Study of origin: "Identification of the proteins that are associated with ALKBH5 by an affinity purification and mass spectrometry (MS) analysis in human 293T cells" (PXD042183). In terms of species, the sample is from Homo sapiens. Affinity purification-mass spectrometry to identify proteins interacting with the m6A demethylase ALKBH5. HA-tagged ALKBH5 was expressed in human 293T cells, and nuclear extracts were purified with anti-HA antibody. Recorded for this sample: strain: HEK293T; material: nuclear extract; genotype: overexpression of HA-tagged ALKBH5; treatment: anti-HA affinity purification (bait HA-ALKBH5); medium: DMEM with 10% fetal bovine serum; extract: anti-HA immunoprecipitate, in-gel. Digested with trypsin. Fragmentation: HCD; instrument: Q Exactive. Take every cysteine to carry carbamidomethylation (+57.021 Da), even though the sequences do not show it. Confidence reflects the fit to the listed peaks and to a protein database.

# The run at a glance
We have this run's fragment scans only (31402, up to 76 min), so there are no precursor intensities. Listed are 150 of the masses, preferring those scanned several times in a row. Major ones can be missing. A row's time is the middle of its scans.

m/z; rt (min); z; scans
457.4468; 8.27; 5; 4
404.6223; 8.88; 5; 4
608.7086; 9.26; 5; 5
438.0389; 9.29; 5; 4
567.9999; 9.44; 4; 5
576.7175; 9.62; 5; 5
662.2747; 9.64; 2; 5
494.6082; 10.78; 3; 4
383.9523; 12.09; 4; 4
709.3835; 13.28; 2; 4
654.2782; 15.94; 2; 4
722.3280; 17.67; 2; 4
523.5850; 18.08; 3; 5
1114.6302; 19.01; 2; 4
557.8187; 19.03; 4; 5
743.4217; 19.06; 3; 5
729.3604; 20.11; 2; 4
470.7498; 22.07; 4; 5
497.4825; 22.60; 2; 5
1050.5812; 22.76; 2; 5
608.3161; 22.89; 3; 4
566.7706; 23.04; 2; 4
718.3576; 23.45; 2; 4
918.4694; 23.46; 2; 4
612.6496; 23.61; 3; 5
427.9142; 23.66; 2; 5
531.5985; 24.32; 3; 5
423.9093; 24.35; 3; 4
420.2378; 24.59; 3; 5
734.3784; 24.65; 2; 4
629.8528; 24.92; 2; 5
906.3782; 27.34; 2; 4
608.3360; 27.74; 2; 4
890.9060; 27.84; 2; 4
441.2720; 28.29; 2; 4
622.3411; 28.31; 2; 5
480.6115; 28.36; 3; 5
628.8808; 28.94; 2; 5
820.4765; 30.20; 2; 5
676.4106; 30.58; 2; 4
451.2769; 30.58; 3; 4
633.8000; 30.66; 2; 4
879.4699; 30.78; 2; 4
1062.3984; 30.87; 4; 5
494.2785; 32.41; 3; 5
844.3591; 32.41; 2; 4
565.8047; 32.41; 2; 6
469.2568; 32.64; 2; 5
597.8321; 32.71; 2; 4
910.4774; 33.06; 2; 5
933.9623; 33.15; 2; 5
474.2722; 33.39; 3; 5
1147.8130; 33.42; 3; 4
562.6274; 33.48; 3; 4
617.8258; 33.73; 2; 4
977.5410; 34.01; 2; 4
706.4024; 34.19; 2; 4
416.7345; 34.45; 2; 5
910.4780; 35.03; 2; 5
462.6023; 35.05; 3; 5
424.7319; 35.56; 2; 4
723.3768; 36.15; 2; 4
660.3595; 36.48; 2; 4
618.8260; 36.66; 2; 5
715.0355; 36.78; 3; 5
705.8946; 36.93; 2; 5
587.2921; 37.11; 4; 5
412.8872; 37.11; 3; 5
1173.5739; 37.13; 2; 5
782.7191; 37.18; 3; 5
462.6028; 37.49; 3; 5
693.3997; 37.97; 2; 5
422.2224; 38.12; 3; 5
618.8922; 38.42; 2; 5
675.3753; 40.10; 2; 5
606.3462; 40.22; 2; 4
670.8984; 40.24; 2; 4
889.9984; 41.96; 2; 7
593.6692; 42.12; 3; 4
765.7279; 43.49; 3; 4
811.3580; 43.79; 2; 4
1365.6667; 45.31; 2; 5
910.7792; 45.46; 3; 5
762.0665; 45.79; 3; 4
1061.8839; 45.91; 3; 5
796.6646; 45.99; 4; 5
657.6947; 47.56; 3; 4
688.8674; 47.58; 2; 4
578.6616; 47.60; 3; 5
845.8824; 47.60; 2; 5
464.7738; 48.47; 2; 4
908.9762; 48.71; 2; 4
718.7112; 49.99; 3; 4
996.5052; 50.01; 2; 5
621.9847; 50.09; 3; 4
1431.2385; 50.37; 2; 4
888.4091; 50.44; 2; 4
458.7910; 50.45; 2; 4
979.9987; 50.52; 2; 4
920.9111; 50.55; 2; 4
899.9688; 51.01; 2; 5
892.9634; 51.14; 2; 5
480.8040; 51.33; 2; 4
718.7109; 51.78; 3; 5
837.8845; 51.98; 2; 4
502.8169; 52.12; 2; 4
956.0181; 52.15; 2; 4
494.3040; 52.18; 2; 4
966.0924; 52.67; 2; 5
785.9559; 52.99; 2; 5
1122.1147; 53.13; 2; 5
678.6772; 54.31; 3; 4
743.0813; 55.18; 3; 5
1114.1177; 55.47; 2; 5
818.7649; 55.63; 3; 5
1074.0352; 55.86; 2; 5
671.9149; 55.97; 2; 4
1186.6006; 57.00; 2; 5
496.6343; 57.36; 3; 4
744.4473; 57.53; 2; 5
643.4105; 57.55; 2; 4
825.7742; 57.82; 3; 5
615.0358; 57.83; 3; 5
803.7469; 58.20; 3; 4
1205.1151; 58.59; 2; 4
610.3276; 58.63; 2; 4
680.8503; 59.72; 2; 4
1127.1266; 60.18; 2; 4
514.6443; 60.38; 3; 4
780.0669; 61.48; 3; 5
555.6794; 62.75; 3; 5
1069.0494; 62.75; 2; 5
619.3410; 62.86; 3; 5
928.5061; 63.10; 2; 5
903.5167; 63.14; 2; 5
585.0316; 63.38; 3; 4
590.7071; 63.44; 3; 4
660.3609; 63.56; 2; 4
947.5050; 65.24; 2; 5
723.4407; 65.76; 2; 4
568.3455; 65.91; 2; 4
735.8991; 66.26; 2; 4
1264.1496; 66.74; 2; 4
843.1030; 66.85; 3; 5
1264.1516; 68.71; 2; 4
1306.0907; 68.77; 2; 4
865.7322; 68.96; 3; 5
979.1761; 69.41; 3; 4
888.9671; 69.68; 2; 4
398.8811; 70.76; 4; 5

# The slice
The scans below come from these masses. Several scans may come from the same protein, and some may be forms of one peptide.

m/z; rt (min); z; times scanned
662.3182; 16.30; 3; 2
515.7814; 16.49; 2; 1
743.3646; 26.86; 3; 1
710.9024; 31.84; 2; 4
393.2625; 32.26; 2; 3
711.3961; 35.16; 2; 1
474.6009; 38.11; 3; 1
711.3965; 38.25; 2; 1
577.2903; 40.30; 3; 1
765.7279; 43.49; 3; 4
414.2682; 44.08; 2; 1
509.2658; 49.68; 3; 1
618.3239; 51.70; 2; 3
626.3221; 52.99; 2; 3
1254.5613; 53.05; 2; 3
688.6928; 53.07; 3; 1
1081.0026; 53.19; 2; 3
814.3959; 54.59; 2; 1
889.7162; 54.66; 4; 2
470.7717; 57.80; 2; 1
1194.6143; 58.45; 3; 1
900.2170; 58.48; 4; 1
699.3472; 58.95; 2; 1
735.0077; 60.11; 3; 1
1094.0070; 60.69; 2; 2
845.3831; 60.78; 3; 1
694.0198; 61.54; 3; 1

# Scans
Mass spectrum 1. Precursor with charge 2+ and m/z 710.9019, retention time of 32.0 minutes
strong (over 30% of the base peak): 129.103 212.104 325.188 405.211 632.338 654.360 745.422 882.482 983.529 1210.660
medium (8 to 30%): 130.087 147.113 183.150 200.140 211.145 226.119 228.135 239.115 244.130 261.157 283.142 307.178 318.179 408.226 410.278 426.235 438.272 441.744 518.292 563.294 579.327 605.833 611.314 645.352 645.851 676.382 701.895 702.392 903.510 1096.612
Best hit: LPNLTHLNLSGNK
Match confidence: very high
Competing matches: none close
From: Acidic leucine-rich nuclear phosphoprotein 32 family member B (ANP32B, Q92688)
Ions assigned: 129.103 y1-H2O, 130.087 y1-NH3, 147.113 y1, 183.150 a2, 200.140 NL-CO internal, 211.145 b2, 212.104 PN internal, 228.135 NL internal, 239.115 TH internal, 244.130 y2-NH3, 261.157 y2, 307.178 b3-H2O, 318.179 y3, 325.188 b3, 405.211 y4, 410.278 a4, 426.235 PNLT internal, 438.272 b4, 441.744 y8++, 518.292 y5, 563.294 PNLTH internal, 605.833 y11++, 632.338 y6, 645.352 y12-H2O++, 645.851 y12-NH3++, 654.360 y12++, 676.382 b6, 701.895 p-H2O++, 702.392 p-NH3++, 745.422 y7, 882.482 y8, 903.510 b8, 983.529 y9, 1096.612 y10, 1210.660 y11

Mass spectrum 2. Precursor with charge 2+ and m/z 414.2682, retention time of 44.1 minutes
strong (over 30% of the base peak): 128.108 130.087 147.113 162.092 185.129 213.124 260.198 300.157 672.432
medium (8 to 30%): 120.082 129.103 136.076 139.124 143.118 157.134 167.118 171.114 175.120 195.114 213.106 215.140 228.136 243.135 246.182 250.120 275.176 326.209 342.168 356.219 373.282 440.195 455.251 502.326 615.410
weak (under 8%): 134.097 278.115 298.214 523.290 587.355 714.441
Best hit: [Acetyl]-IGIEIIK
Match confidence: high
Competing matches: none close
From: 60 kDa heat shock protein, mitochondrial (HSPD1, P10809)
Ions assigned: 128.108 a1, 129.103 y1-H2O, 130.087 y1-NH3, 143.118 GI-CO internal, 147.113 y1, 171.114 GI internal, 185.129 a2, 195.114 b2-H2O, 213.124 b2, 215.140 IE-CO internal, 243.135 IE internal, 260.198 y2, 298.214 a3, 300.157 GIE internal, 326.209 b3, 356.219 IEI internal, 373.282 y3, 455.251 b4, 502.326 y4, 615.410 y5, 672.432 y6

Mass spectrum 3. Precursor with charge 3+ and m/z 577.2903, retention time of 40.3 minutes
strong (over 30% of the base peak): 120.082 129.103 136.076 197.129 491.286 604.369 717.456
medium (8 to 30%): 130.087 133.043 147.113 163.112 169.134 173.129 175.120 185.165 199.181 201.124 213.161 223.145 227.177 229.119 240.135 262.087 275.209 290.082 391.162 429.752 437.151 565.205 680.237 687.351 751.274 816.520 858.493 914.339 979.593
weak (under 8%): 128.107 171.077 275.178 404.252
Best hit: CEFQDAYVLLSEKK
Match confidence: very high
Competing matches: none close
From: 60 kDa heat shock protein, mitochondrial (HSPD1, P10809)
Ions assigned: 120.082 immonium F, 129.103 y1-H2O, 130.087 y1-NH3, 133.043 a1, 136.076 immonium Y, 147.113 y1, 173.129 LS-CO internal, 185.165 VL-CO internal, 199.181 LL-CO internal, 201.124 LS internal, 213.161 VL internal, 227.177 LL internal, 262.087 a2, 275.209 y2, 290.082 b2, 391.162 FQD internal, 404.252 y3, 437.151 b3, 491.286 y4, 565.205 b4, 604.369 y5, 680.237 b5, 717.456 y6, 751.274 b6, 816.520 y7, 914.339 b7, 979.593 y8

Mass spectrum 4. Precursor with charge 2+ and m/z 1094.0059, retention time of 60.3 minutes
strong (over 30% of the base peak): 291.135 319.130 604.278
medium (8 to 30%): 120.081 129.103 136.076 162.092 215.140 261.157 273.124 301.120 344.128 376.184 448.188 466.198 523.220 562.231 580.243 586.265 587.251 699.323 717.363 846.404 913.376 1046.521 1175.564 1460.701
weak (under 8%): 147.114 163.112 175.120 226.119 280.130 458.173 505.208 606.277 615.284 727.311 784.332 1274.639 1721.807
Best hit: [Delta:H(2)C(2)]-EYFGGFGEVESIELPMDNK
Match confidence: high
Competing matches: none close
From: Heterogeneous nuclear ribonucleoprotein D0 (HNRNPD, Q14103)
Ions assigned: 120.081 immonium F, 129.103 y1-H2O, 136.076 immonium Y, 147.114 y1, 261.157 y2, 291.135 a2, 301.120 b2-H2O, 319.130 b2, 344.128 PMD internal, 376.184 y3, 448.188 b3-H2O, 458.173 PMDN internal, 466.198 b3, 505.208 b4-H2O, 523.220 b4, 562.231 b5-H2O, 580.243 b5, 586.265 y5-H2O, 587.251 y5-NH3, 604.278 y5, 717.363 y6, 727.311 b6, 784.332 b7, 846.404 y7, 913.376 b8, 1046.521 y9, 1175.564 y10, 1274.639 y11, 1460.701 y13, 1721.807 y16

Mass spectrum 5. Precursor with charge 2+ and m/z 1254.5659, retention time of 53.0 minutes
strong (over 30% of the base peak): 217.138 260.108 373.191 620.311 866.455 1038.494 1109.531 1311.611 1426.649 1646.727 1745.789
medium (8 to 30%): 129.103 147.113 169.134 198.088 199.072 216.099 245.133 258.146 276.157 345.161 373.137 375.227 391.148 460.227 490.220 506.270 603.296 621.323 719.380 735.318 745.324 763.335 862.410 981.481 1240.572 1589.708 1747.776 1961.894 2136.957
Best hit: IMQSSSEVGYDAMAGDFVNMVEK
Match confidence: very high
Competing matches: none close
From: 60 kDa heat shock protein, mitochondrial (HSPD1, P10809)
Ions assigned: 129.103 y1-H2O, 147.113 y1, 198.088 QS-H2O internal, 216.099 QS internal, 217.138 a2, 245.133 b2, 258.146 y2-H2O, 260.108 MQ internal, 276.157 y2, 345.161 VNM internal, 373.191 b3, 375.227 y3, 391.148 SSSE internal, 460.227 b4, 506.270 y4, 603.296 y5-NH3, 620.311 y5, 719.380 y6, 745.324 b7-H2O, 763.335 b7, 862.410 b8, 866.455 y7, 981.481 y8, 1038.494 y9, 1109.531 y10, 1240.572 y11, 1311.611 y12, 1426.649 y13, 1589.708 y14, 1646.727 y15, 1745.789 y16, 1961.894 y18

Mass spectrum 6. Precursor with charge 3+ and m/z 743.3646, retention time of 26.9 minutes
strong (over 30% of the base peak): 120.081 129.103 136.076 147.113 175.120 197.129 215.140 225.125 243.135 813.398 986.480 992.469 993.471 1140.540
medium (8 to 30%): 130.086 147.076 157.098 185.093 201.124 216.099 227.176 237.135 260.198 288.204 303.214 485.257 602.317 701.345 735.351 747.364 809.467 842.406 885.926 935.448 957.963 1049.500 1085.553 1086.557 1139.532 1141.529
Best hit: SRQSSGPGASSGTSGDHGELVVR
Match confidence: low
Competing matches: none close
From: a variant or close relative of Elongation factor 1-delta (EEF1D, P29692), if the peptide is right
Ions assigned: 175.120 y1, 809.467 y7, 813.398 y17++

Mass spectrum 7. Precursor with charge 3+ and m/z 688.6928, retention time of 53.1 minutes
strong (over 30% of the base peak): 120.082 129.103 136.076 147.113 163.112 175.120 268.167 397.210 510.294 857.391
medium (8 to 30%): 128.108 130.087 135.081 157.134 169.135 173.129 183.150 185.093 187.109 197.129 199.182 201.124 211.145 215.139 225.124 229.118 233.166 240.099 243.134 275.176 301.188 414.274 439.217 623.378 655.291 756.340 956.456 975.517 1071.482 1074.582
Best hit: [Delta:H(2)C(2)]-IQEIIEQLDVTTSEYEK
Match confidence: high
Competing matches: none close
From: 60 kDa heat shock protein, mitochondrial (HSPD1, P10809)
Ions assigned: 129.103 y1-H2O, 130.087 y1-NH3, 136.076 immonium Y, 147.113 y1, 173.129 VT-CO internal, 201.124 VT internal, 215.139 EI-CO internal, 225.124 EI-H2O internal, 229.118 LD internal, 243.134 EI internal, 268.167 b2, 397.210 b3, 439.217 y3, 510.294 b4, 623.378 b5, 655.291 y5, 756.340 y6, 857.391 y7, 956.456 y8, 1071.482 y9

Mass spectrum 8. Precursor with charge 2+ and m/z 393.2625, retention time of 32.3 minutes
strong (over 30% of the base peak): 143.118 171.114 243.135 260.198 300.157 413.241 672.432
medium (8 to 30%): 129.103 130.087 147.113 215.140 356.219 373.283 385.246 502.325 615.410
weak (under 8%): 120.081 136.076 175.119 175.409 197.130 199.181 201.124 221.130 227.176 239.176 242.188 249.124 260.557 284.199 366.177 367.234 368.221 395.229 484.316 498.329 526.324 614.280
Compared with scan 2, the neutral mass is about 42.01 Da lighter. Recurring here: scan 2's y1, y2, y3, y4, y5 and y6. Moved by the same mass: that scan's b2 to 171.114, b3 to 284.199, b4 to 413.241.
Best hit: IGIEIIK
Match confidence: very high
Competing matches: none close
From: 60 kDa heat shock protein, mitochondrial (HSPD1, P10809)
Ions assigned: 129.103 y1-H2O, 130.087 y1-NH3, 143.118 a2, 147.113 y1, 171.114 b2, 199.181 II-CO internal, 215.140 IE-CO internal, 227.176 II internal, 242.188 y2-H2O, 243.135 IE internal, 260.198 y2, 284.199 b3, 300.157 GIE internal, 356.219 IEI internal, 373.283 y3, 385.246 a4, 395.229 b4-H2O, 413.241 b4, 484.316 y4-H2O, 498.329 a5, 502.325 y4, 526.324 b5, 615.410 y5, 672.432 y6

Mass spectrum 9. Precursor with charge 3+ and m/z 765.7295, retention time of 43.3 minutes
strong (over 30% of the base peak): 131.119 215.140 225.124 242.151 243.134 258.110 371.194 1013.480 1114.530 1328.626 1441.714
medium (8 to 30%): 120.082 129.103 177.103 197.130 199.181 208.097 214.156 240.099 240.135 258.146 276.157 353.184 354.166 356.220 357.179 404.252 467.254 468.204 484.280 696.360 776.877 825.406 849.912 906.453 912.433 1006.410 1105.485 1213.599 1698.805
Best hit: IQEIIEQLDVTTSEYEKEK
Match confidence: very high
Competing matches: none close
From: 60 kDa heat shock protein, mitochondrial (HSPD1, P10809)
Ions assigned: 129.103 y1-H2O, 214.156 a2, 215.140 EI-CO internal, 225.124 b2-NH3, 240.099 QE-H2O internal, 242.151 b2, 243.134 EI internal, 258.110 QE internal, 258.146 y2-H2O, 276.157 y2, 353.184 b3-H2O, 354.166 b3-NH3, 356.220 EII internal, 357.179 QLD internal, 371.194 b3, 404.252 y3, 467.254 b4-NH3, 484.280 b4, 696.360 y5, 776.877 y13-NH3++, 825.406 y6, 849.912 y14++, 906.453 y15++, 912.433 y7, 1013.480 y8, 1114.530 y9, 1213.599 y10, 1328.626 y11, 1441.714 y12, 1698.805 y14

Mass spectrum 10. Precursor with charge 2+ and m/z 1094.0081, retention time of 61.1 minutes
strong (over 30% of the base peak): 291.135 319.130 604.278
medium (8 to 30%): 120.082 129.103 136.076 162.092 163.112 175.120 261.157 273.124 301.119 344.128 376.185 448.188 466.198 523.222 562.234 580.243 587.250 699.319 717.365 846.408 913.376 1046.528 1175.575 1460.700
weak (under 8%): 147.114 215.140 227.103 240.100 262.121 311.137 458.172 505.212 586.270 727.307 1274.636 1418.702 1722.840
Same precursor as scan 4. Shared peaks include that scan's y3, y5, y6, y7, y9, y10, y11 and y13.
Best hit: [Delta:H(2)C(2)]-EYFGGFGEVESIELPMDNK
Match confidence: high
Competing matches: none close
From: Heterogeneous nuclear ribonucleoprotein D0 (HNRNPD, Q14103)
Ions assigned: 120.082 immonium F, 129.103 y1-H2O, 136.076 immonium Y, 147.114 y1, 261.157 y2, 262.121 FGG internal, 291.135 a2, 301.119 b2-H2O, 319.130 b2, 344.128 PMD internal, 376.185 y3, 448.188 b3-H2O, 458.172 PMDN internal, 466.198 b3, 505.212 b4-H2O, 523.222 b4, 562.234 b5-H2O, 580.243 b5, 586.270 y5-H2O, 587.250 y5-NH3, 604.278 y5, 699.319 a6, 717.365 y6, 727.307 b6, 846.408 y7, 913.376 b8, 1046.528 y9, 1175.575 y10, 1274.636 y11, 1460.700 y13

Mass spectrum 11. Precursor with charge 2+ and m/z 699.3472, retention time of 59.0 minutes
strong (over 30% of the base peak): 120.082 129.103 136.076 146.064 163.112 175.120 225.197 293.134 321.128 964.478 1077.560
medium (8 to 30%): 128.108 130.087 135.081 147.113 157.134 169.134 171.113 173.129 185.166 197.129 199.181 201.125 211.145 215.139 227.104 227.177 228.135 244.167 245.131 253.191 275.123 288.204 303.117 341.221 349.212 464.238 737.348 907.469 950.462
Best hit: [Delta:H(2)C(2)]-M[Oxidation]FIGGLSWDTTK
Match confidence: moderate
Competing matches: none close
From: Heterogeneous nuclear ribonucleoprotein D0 (HNRNPD, Q14103), if the peptide is right
Ions assigned: 120.082 immonium F, 129.103 y1-H2O, 130.087 y1-NH3, 146.064 a1, 147.113 y1, 171.113 IG internal, 173.129 LS-CO internal, 201.125 LS internal, 228.135 IGG internal, 293.134 a2, 303.117 b2-H2O, 321.128 b2, 341.221 IGGL internal, 349.212 y3, 464.238 y4, 737.348 y6, 964.478 y9, 1077.560 y10

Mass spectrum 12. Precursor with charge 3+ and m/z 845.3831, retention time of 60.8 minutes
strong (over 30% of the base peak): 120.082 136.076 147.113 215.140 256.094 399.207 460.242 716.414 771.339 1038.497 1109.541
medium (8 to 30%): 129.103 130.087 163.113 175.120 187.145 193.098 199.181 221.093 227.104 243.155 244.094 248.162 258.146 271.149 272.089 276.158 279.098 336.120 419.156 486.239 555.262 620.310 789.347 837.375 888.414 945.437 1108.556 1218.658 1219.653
Compared with scan 5, the neutral mass is about 26.01 Da heavier. The peaks in common include scan 5's y1, y2, y5, y9 and y10. Shifted by that mass: that scan's b2 to 271.149, b3 to 399.207, b4 to 486.239, b7 to 789.347, b8 to 888.414.
Best hit: [Delta:H(2)C(2)]-IMQSSSEVGYDAMAGDFVNMVEK
Match confidence: high
Competing matches: none close
From: 60 kDa heat shock protein, mitochondrial (HSPD1, P10809)
Ions assigned: 120.082 immonium F, 129.103 y1-H2O, 130.087 y1-NH3, 136.076 immonium Y, 147.113 y1, 193.098 GY-CO internal, 221.093 GY internal, 243.155 a2, 244.094 AGD internal, 258.146 y2-H2O, 271.149 b2, 276.158 y2, 279.098 YD internal, 336.120 GYD internal, 399.207 b3, 486.239 b4, 620.310 y5, 771.339 b7-H2O, 789.347 b7, 888.414 b8, 945.437 b9, 1038.497 y9, 1109.541 y10

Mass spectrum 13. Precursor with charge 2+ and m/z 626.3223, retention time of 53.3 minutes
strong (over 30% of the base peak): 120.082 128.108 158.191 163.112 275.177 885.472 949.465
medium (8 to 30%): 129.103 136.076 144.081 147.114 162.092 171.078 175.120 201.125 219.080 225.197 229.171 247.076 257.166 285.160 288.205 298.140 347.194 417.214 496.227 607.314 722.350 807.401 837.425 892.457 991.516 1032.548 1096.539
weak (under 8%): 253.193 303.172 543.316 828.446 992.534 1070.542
Best hit: [Acetyl]-IFGGLDM[Oxidation]LAEK
Match confidence: high
Competing matches: none close
From: Acidic leucine-rich nuclear phosphoprotein 32 family member B (ANP32B, Q92688)
Ions assigned: 120.082 immonium F, 128.108 a1, 129.103 y1-H2O, 147.114 y1, 275.177 a2, 285.160 b2-H2O, 303.172 b2, 347.194 y3, 417.214 b4, 543.316 y5-CH4SO, 607.314 y5, 828.446 y8-CH4SO, 885.472 y9-CH4SO, 949.465 y9, 1096.539 y10

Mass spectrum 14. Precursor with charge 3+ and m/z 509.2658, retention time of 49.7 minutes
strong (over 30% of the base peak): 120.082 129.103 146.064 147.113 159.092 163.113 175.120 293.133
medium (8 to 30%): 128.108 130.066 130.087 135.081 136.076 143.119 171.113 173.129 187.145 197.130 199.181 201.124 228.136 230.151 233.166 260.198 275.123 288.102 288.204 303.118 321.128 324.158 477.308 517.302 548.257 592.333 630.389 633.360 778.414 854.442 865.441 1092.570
Best hit: [Delta:H(2)C(2)]-M[Oxidation]FIGGLSWDTTKK
Match confidence: high
Competing matches: none close
From: Heterogeneous nuclear ribonucleoprotein D0 (HNRNPD, Q14103)
Ions assigned: 120.082 immonium F, 129.103 y1-H2O, 130.087 y1-NH3, 143.119 IG-CO internal, 146.064 a1, 147.113 y1, 159.092 immonium W, 171.113 IG internal, 173.129 LS-CO internal, 201.124 LS internal, 228.136 IGG internal, 230.151 y4-H2O++, 293.133 a2, 303.118 b2-H2O, 321.128 b2, 477.308 y4, 548.257 b5, 592.333 y5, 778.414 y6, 865.441 y7, 1092.570 y10

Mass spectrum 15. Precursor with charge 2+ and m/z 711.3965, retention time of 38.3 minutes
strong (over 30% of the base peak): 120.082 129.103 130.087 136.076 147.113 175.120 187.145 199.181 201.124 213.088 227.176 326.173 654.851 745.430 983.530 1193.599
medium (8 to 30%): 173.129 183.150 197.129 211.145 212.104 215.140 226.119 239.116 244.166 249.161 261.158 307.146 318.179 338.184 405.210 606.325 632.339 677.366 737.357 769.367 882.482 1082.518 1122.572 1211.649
Relative to scan 1, the neutral mass is about 0.99 Da heavier. The peaks in common include scan 1's y1, y2, y3, y4, y6, y7, y8 and y9. Shifted by that mass, divided by the ion's charge: that scan's b3 to 326.173, b6 to 677.366, y11 to 1211.649, y11++ to 606.325, y12++ to 654.851.
Best hit: LPN[Deamidated]LTHLNLSGNK
Match confidence: very high
Competing matches: none close
From: Acidic leucine-rich nuclear phosphoprotein 32 family member B (ANP32B, Q92688)
Ions assigned: 129.103 y1-H2O, 130.087 y1-NH3, 147.113 y1, 183.150 a2, 211.145 b2, 261.158 y2, 318.179 y3, 326.173 b3, 405.210 y4, 606.325 y11++, 632.339 y6, 654.851 y12++, 677.366 b6, 745.430 y7, 882.482 y8, 983.530 y9, 1211.649 y11

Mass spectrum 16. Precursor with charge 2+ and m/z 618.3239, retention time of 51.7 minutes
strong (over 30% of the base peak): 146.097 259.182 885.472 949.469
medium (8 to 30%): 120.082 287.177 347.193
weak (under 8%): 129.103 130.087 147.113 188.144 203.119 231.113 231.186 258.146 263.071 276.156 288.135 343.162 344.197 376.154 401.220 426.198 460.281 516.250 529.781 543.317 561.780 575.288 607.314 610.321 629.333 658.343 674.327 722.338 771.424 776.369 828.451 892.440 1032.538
Against scan 13, this peptide measures about 16.00 Da lighter. The peaks in common include scan 13's y1, y3, y5 and y9. Moved by the same mass: that scan's b2 to 287.177, b4 to 401.220.
Best hit: [Delta:H(2)C(2)]-IFGGLDM[Oxidation]LAEK
Match confidence: high
Competing matches: none close
From: Acidic leucine-rich nuclear phosphoprotein 32 family member B (ANP32B, Q92688)
Ions assigned: 120.082 immonium F, 129.103 y1-H2O, 130.087 y1-NH3, 147.113 y1, 258.146 y2-H2O, 259.182 a2, 263.071 DM[Oxidation] internal, 276.156 y2, 287.177 b2, 343.162 GGLD internal, 344.197 b3, 347.193 y3, 376.154 LDM[Oxidation] internal, 401.220 b4, 460.281 y4, 543.317 y5-CH4SO, 607.314 y5, 629.333 b6, 658.343 y6-CH4SO, 722.338 y6, 771.424 y7-CH4SO, 776.369 b7, 828.451 y8-CH4SO, 885.472 y9-CH4SO, 892.440 y8, 949.469 y9, 1032.538 y10-CH4SO

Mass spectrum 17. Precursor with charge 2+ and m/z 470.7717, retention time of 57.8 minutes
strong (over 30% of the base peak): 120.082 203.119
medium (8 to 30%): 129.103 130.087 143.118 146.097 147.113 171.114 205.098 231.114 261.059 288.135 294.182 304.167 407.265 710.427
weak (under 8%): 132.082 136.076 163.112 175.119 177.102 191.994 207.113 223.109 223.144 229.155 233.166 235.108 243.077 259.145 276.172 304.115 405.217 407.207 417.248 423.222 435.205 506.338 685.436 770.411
Best hit: [Delta:H(2)C(2)]-GFGFVLFK
Match confidence: high
Competing matches: none close
From: Heterogeneous nuclear ribonucleoprotein D0 (HNRNPD, Q14103) (or a close relative)
Ions assigned: 120.082 immonium F, 129.103 y1-H2O, 130.087 y1-NH3, 147.113 y1, 177.102 FG-CO internal, 203.119 a2, 205.098 FG internal, 231.114 b2, 276.172 y2-H2O, 288.135 b3, 294.182 y2, 304.167 GFV internal, 407.207 a4, 407.265 y3, 435.205 b4, 506.338 y4, 710.427 y6

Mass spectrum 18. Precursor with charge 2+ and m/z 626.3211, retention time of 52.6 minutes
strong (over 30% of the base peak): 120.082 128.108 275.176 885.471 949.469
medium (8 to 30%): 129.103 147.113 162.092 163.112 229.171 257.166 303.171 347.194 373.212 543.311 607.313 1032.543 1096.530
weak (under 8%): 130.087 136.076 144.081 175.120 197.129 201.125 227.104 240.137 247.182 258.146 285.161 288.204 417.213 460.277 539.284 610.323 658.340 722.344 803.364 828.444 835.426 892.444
Same precursor as scan 13. Recurring here: that scan's b2, b4, y1, y3, y5, y9 and y10.
Best hit: [Acetyl]-IFGGLDM[Oxidation]LAEK
Match confidence: high
Competing matches: none close
From: Acidic leucine-rich nuclear phosphoprotein 32 family member B (ANP32B, Q92688)
Ions assigned: 120.082 immonium F, 128.108 a1, 129.103 y1-H2O, 130.087 y1-NH3, 147.113 y1, 258.146 y2-H2O, 275.176 a2, 285.161 b2-H2O, 303.171 b2, 347.194 y3, 417.213 b4, 460.277 y4, 543.311 y5-CH4SO, 607.313 y5, 658.340 y6-CH4SO, 722.344 y6, 828.444 y8-CH4SO, 835.426 y7, 885.471 y9-CH4SO, 892.444 y8, 949.469 y9, 1032.543 y10-CH4SO, 1096.530 y10

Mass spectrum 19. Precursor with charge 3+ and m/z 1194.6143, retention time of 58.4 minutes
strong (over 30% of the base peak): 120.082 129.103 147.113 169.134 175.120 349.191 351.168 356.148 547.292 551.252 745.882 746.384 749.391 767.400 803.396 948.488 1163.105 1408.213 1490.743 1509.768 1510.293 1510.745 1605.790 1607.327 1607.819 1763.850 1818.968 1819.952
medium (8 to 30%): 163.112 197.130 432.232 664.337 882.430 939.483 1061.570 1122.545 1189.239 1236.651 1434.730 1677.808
Best hit: no confident match

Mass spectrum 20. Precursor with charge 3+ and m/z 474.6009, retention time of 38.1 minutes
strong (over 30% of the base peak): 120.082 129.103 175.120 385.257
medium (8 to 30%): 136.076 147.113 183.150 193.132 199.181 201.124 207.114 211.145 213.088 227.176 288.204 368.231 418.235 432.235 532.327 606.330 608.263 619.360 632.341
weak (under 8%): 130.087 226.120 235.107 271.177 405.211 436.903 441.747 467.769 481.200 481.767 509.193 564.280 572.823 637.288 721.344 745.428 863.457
Same neutral mass as scan 15, in a different charge state and at about the same time. Recurring here: scan 15's b2, y1, y4, y6, y7 and y11++.
Best hit: LPN[Deamidated]LTHLNLSGNK
Match confidence: high
Competing matches: none close
From: Acidic leucine-rich nuclear phosphoprotein 32 family member B (ANP32B, Q92688)
Ions assigned: 129.103 y1-H2O, 130.087 y1-NH3, 147.113 y1, 183.150 a2, 193.132 b2-H2O, 211.145 b2, 405.211 y4, 436.903 y12+++, 441.747 y8++, 606.330 y11++, 632.341 y6, 745.428 y7

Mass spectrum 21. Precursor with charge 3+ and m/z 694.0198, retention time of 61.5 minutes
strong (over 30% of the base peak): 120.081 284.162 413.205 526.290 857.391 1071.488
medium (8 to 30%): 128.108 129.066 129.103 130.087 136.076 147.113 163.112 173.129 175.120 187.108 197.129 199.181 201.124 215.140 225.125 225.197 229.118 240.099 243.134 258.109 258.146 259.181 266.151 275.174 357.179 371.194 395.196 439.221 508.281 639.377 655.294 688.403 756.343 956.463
Relative to scan 7, this peptide measures about 15.98 Da heavier. Shared peaks include that scan's y1, y3, y5, y6, y7, y8 and y9.
Best hit: [Acetyl]-IQEIIEQLDVTTSEYEK
Match confidence: high
Competing matches: none close
From: 60 kDa heat shock protein, mitochondrial (HSPD1, P10809)
Ions assigned: 128.108 a1, 129.103 y1-H2O, 130.087 y1-NH3, 136.076 immonium Y, 147.113 y1, 173.129 VT-CO internal, 201.124 VT internal, 215.140 EI-CO internal, 225.125 EI-H2O internal, 229.118 LD internal, 240.099 QE-H2O internal, 243.134 EI internal, 258.109 QE internal, 258.146 y2-H2O, 266.151 b2-H2O, 284.162 b2, 357.179 QLD internal, 371.194 QEI internal, 395.196 b3-H2O, 413.205 b3, 439.221 y3, 508.281 b4-H2O, 526.290 b4, 639.377 b5, 655.294 y5, 756.343 y6, 857.391 y7, 956.463 y8, 1071.488 y9

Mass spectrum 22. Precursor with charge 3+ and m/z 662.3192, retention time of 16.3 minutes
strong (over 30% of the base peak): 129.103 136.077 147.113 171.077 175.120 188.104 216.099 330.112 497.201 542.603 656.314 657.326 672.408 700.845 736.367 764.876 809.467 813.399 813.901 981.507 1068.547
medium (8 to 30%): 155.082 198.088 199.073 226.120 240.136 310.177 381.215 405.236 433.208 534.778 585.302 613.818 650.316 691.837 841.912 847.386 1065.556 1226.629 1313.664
Best hit: QSSGPGASSGTSGDHGELVVR
Match confidence: very high
Competing matches: none close
From: a variant or close relative of Elongation factor 1-delta (EEF1D, P29692)
Ions assigned: 155.082 GP internal, 175.120 y1, 188.104 a2, 198.088 b2-H2O, 199.073 b2-NH3, 216.099 b2, 226.120 PGA internal, 405.236 y7++, 497.201 b6-NH3, 534.778 y10++, 585.302 y11++, 613.818 y12++, 656.314 p-H2O+++, 657.326 y13++, 672.408 y6, 691.837 y14-H2O++, 700.845 y14++, 736.367 y15++, 764.876 y16++, 809.467 y7, 813.399 y17++, 813.901 y17++ isotope, 841.912 y18++, 847.386 b19-H2O++, 981.507 y9, 1068.547 y10, 1226.629 y12

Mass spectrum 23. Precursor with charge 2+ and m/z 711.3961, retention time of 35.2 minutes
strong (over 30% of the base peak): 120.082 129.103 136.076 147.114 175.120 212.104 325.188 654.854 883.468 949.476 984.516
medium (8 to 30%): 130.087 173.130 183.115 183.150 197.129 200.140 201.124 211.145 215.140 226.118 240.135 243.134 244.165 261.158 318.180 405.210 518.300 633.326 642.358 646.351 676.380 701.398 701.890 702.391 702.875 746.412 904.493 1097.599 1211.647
Same precursor as scan 15, but 3 min earlier. A modification may sit on another residue here, which would move the fragments between the two sites. Shared peaks include scan 15's b2, y1, y2, y3, y4, y11 and y12++.
Best hit: LPNLTHLN[Deamidated]LSGNK
Match confidence: very high
Competing matches: none close
From: Acidic leucine-rich nuclear phosphoprotein 32 family member B (ANP32B, Q92688)
Ions assigned: 129.103 y1-H2O, 130.087 y1-NH3, 147.114 y1, 173.130 LS-CO internal, 183.115 LS-H2O internal, 183.150 a2, 197.129 LT-H2O internal, 201.124 LS internal, 211.145 b2, 212.104 PN internal, 215.140 LT internal, 261.158 y2, 318.180 y3, 325.188 b3, 405.210 y4, 518.300 y5, 633.326 y6, 654.854 y12++, 676.380 b6, 702.391 p-H2O++, 702.875 p-NH3++, 746.412 y7, 883.468 y8, 904.493 b8, 984.516 y9, 1097.599 y10, 1211.647 y11

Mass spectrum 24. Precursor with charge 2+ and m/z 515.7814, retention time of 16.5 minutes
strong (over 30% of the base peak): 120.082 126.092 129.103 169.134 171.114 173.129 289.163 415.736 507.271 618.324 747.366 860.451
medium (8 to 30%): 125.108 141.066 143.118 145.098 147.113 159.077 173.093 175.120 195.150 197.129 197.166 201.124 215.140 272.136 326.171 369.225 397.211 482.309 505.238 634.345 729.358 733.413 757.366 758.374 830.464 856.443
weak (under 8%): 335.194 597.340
Best hit: [Acetyl]-KLELSENR
Match confidence: high
Competing matches: none close
From: Acidic leucine-rich nuclear phosphoprotein 32 family member B (ANP32B, Q92688)
Ions assigned: 143.118 a1, 171.114 b1, 173.129 LS-CO internal, 175.120 y1, 201.124 LS internal, 272.136 y2-NH3, 289.163 y2, 505.238 y4, 507.271 p-NH3++, 618.324 y5, 729.358 y6-H2O, 747.366 y6, 856.443 b7, 860.451 y7

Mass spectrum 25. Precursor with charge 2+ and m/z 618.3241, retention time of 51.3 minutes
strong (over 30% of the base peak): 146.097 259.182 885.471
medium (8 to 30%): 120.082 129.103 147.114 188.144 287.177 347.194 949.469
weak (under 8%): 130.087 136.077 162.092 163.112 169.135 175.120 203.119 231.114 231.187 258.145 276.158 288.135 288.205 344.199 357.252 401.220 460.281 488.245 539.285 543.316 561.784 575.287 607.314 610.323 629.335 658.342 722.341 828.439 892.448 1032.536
Same precursor as scan 16 and at about the same time. Recurring here: that scan's y1, y2, y3, y4, y5, y6, y8 and y9.
Best hit: [Delta:H(2)C(2)]-IFGGLDM[Oxidation]LAEK
Match confidence: high
Competing matches: none close
From: Acidic leucine-rich nuclear phosphoprotein 32 family member B (ANP32B, Q92688)
Ions assigned: 120.082 immonium F, 129.103 y1-H2O, 130.087 y1-NH3, 147.114 y1, 258.145 y2-H2O, 259.182 a2, 276.158 y2, 287.177 b2, 344.199 b3, 347.194 y3, 401.220 b4, 460.281 y4, 543.316 y5-CH4SO, 607.314 y5, 629.335 b6, 658.342 y6-CH4SO, 722.341 y6, 885.471 y9-CH4SO, 892.448 y8, 949.469 y9, 1032.536 y10-CH4SO

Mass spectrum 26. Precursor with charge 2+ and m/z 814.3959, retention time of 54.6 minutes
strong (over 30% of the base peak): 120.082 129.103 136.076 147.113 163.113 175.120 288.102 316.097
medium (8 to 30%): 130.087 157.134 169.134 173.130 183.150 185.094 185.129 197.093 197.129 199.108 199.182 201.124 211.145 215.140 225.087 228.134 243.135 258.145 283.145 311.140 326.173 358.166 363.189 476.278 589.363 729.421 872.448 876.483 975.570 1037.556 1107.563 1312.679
Best hit: [Delta:H(2)C(2)]-CEFQDAYVLLSEK
Match confidence: moderate
Competing matches: none close
From: 60 kDa heat shock protein, mitochondrial (HSPD1, P10809), if the peptide is right
Ions assigned: 120.082 immonium F, 129.103 y1-H2O, 130.087 y1-NH3, 136.076 immonium Y, 147.113 y1, 173.130 LS-CO internal, 201.124 LS internal, 258.145 y2-H2O, 288.102 a2, 316.097 b2, 363.189 y3, 476.278 y4, 589.363 y5, 1037.556 y9, 1312.679 y11

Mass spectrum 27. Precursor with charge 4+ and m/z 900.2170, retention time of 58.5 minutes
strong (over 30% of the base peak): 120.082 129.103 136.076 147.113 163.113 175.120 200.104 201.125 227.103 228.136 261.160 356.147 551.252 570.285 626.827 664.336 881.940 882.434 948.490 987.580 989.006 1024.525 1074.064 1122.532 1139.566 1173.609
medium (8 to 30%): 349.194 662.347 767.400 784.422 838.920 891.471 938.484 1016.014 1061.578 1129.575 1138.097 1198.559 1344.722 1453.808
Best hit: no confident match

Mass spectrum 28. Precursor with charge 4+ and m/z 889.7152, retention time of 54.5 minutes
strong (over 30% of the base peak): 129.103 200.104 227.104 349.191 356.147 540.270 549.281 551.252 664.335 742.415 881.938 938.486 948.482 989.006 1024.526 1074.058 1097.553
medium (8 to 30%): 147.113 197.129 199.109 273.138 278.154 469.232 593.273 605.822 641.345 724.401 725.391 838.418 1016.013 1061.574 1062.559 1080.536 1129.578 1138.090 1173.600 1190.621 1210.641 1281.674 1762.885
Best hit: QSKPVTTPEEIAQVATISANGDKEIGNIISDAMK
Match confidence: very high
Competing matches: none close
From: 60 kDa heat shock protein, mitochondrial (HSPD1, P10809)
Ions assigned: 129.103 y1-H2O, 147.113 y1, 197.129 PV internal, 199.109 TP internal, 200.104 AQ internal, 227.104 PE internal, 278.154 y2, 349.191 y3, 356.147 PEE internal, 469.232 PEEI internal, 540.270 b10-H2O++, 549.281 b10++, 551.252 y5, 605.822 b11++, 641.345 b12++, 664.335 y6, 724.401 b7-H2O, 725.391 b7-NH3, 742.415 b7, 838.418 y16++, 881.938 y17++, 938.486 y18++, 948.482 y9, 989.006 y19++, 1016.013 y20-NH3++, 1024.526 y20++, 1061.574 y10, 1074.058 y21++, 1080.536 b10-NH3, 1097.553 b10, 1129.578 y22-NH3++, 1138.090 y22++, 1173.600 y23++, 1190.621 y11, 1210.641 b11, 1281.674 b12, 1762.885 y17

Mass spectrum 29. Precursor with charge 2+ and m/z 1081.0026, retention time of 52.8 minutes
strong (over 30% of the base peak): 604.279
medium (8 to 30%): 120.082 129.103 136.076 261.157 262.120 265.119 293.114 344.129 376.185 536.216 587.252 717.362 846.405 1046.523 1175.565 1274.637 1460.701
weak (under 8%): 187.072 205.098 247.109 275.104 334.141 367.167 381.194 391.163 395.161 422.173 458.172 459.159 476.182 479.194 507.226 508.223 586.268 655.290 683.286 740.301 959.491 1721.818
Compared with scan 4, the neutral mass is about 26.01 Da lighter. Shared peaks include that scan's y5, y6, y7, y9, y10, y11, y13 and y16.
Best hit: EYFGGFGEVESIELPMDNK
Match confidence: very high
Competing matches: none close
From: Heterogeneous nuclear ribonucleoprotein D0 (HNRNPD, Q14103)
Ions assigned: 120.082 immonium F, 129.103 y1-H2O, 136.076 immonium Y, 187.072 GE internal, 205.098 FG internal, 261.157 y2, 262.120 FGG internal, 265.119 a2, 275.104 b2-H2O, 293.114 b2, 334.141 FGE internal, 344.129 PMD internal, 376.185 y3, 391.163 GFGE internal, 422.173 b3-H2O, 458.172 PMDN internal, 479.194 b4-H2O, 507.226 y4, 536.216 b5-H2O, 586.268 y5-H2O, 587.252 y5-NH3, 604.279 y5, 683.286 b6-H2O, 717.362 y6, 740.301 b7-H2O, 846.405 y7, 959.491 y8, 1046.523 y9, 1175.565 y10, 1274.637 y11, 1460.701 y13, 1721.818 y16

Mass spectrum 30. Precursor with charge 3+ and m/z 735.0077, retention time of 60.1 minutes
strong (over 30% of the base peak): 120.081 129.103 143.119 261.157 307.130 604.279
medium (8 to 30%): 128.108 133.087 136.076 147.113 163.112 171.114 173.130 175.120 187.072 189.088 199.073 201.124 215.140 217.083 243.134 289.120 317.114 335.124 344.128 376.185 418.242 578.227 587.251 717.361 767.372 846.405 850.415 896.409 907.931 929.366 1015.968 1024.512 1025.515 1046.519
Relative to scan 29, this peptide measures about 42.01 Da heavier. The peaks in common include that scan's y2, y3, y5, y6, y7 and y9. Shifted by that mass: scan 29's b2 to 335.124.
Best hit: [Acetyl]-EYFGGFGEVESIELPMDNK
Match confidence: moderate
Competing matches: none close
From: Heterogeneous nuclear ribonucleoprotein D0 (HNRNPD, Q14103), if the peptide is right
Ions assigned: 120.081 immonium F, 129.103 y1-H2O, 136.076 immonium Y, 147.113 y1, 173.130 SI-CO internal, 187.072 GE internal, 189.088 ES-CO internal, 199.073 ES-H2O internal, 201.124 SI internal, 215.140 IE-CO internal, 217.083 ES internal, 243.134 IE internal, 261.157 y2, 307.130 a2, 317.114 b2-H2O, 335.124 b2, 344.128 PMD internal, 376.185 y3, 578.227 b5-H2O, 587.251 y5-NH3, 604.279 y5, 717.361 y6, 846.405 y7, 929.366 b8, 1046.519 y9

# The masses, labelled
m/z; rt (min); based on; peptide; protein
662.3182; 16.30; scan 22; QSSGPGASSGTSGDHGELVVR; a variant or close relative of EEF1D
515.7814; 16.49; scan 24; [Acetyl]-KLELSENR; ANP32B
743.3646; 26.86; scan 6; SRQSSGPGASSGTSGDHGELVVR (uncertain); a variant or close relative of EEF1D, if the peptide is right
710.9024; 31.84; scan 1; LPNLTHLNLSGNK; ANP32B
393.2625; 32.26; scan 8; IGIEIIK; HSPD1
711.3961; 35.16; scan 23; LPNLTHLN[Deamidated]LSGNK; ANP32B
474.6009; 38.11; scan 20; LPN[Deamidated]LTHLNLSGNK; ANP32B
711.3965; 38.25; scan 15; LPN[Deamidated]LTHLNLSGNK; ANP32B
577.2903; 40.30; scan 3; CEFQDAYVLLSEKK; HSPD1
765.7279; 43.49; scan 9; IQEIIEQLDVTTSEYEKEK; HSPD1
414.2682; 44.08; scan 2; [Acetyl]-IGIEIIK; HSPD1
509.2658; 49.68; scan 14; [Delta:H(2)C(2)]-M[Oxidation]FIGGLSWDTTKK; HNRNPD
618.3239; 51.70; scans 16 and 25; [Delta:H(2)C(2)]-IFGGLDM[Oxidation]LAEK; ANP32B
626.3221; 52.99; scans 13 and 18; [Acetyl]-IFGGLDM[Oxidation]LAEK; ANP32B
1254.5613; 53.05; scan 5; IMQSSSEVGYDAMAGDFVNMVEK; HSPD1
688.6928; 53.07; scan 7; [Delta:H(2)C(2)]-IQEIIEQLDVTTSEYEK; HSPD1
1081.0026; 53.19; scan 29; EYFGGFGEVESIELPMDNK; HNRNPD
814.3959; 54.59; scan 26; [Delta:H(2)C(2)]-CEFQDAYVLLSEK (uncertain); HSPD1, if the peptide is right
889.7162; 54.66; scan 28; QSKPVTTPEEIAQVATISANGDKEIGNIISDAMK; HSPD1
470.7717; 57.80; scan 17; [Delta:H(2)C(2)]-GFGFVLFK; HNRNPD (or a close relative)
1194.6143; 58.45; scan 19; no label; -
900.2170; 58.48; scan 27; no label; -
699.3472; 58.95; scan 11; [Delta:H(2)C(2)]-M[Oxidation]FIGGLSWDTTK (uncertain); HNRNPD, if the peptide is right
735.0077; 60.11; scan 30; [Acetyl]-EYFGGFGEVESIELPMDNK (uncertain); HNRNPD, if the peptide is right
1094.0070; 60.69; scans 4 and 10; [Delta:H(2)C(2)]-EYFGGFGEVESIELPMDNK; HNRNPD
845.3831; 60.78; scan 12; [Delta:H(2)C(2)]-IMQSSSEVGYDAMAGDFVNMVEK; HSPD1
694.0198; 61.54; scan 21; [Acetyl]-IQEIIEQLDVTTSEYEK; HSPD1

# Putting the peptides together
- Scans 1, 13, 15, 16, 18, 20, 23, 24 and 25: 3 peptides of Acidic leucine-rich nuclear phosphoprotein 32 family member B (ANP32B, Q92688). These scans cover residues 68-99 of its 251 residues.
- Scans 2, 3, 5, 7, 8, 9, 12, 21 and 28: 6 peptides of 60 kDa heat shock protein, mitochondrial (HSPD1, P10809). These scans cover residues 158-191, 237-250, 371-389, 463-469 and 494-516 of its 573 residues. Scan 26 may belong here too.
- Scans 4, 10, 14, 17 and 29: 3 peptides of Heterogeneous nuclear ribonucleoprotein D0 (HNRNPD, Q14103). These scans cover residues 99-111, 139-146 and 200-218 of its 355 residues. 1 of the peptides could also come from a close relative. Scans 11 and 30 may belong here too.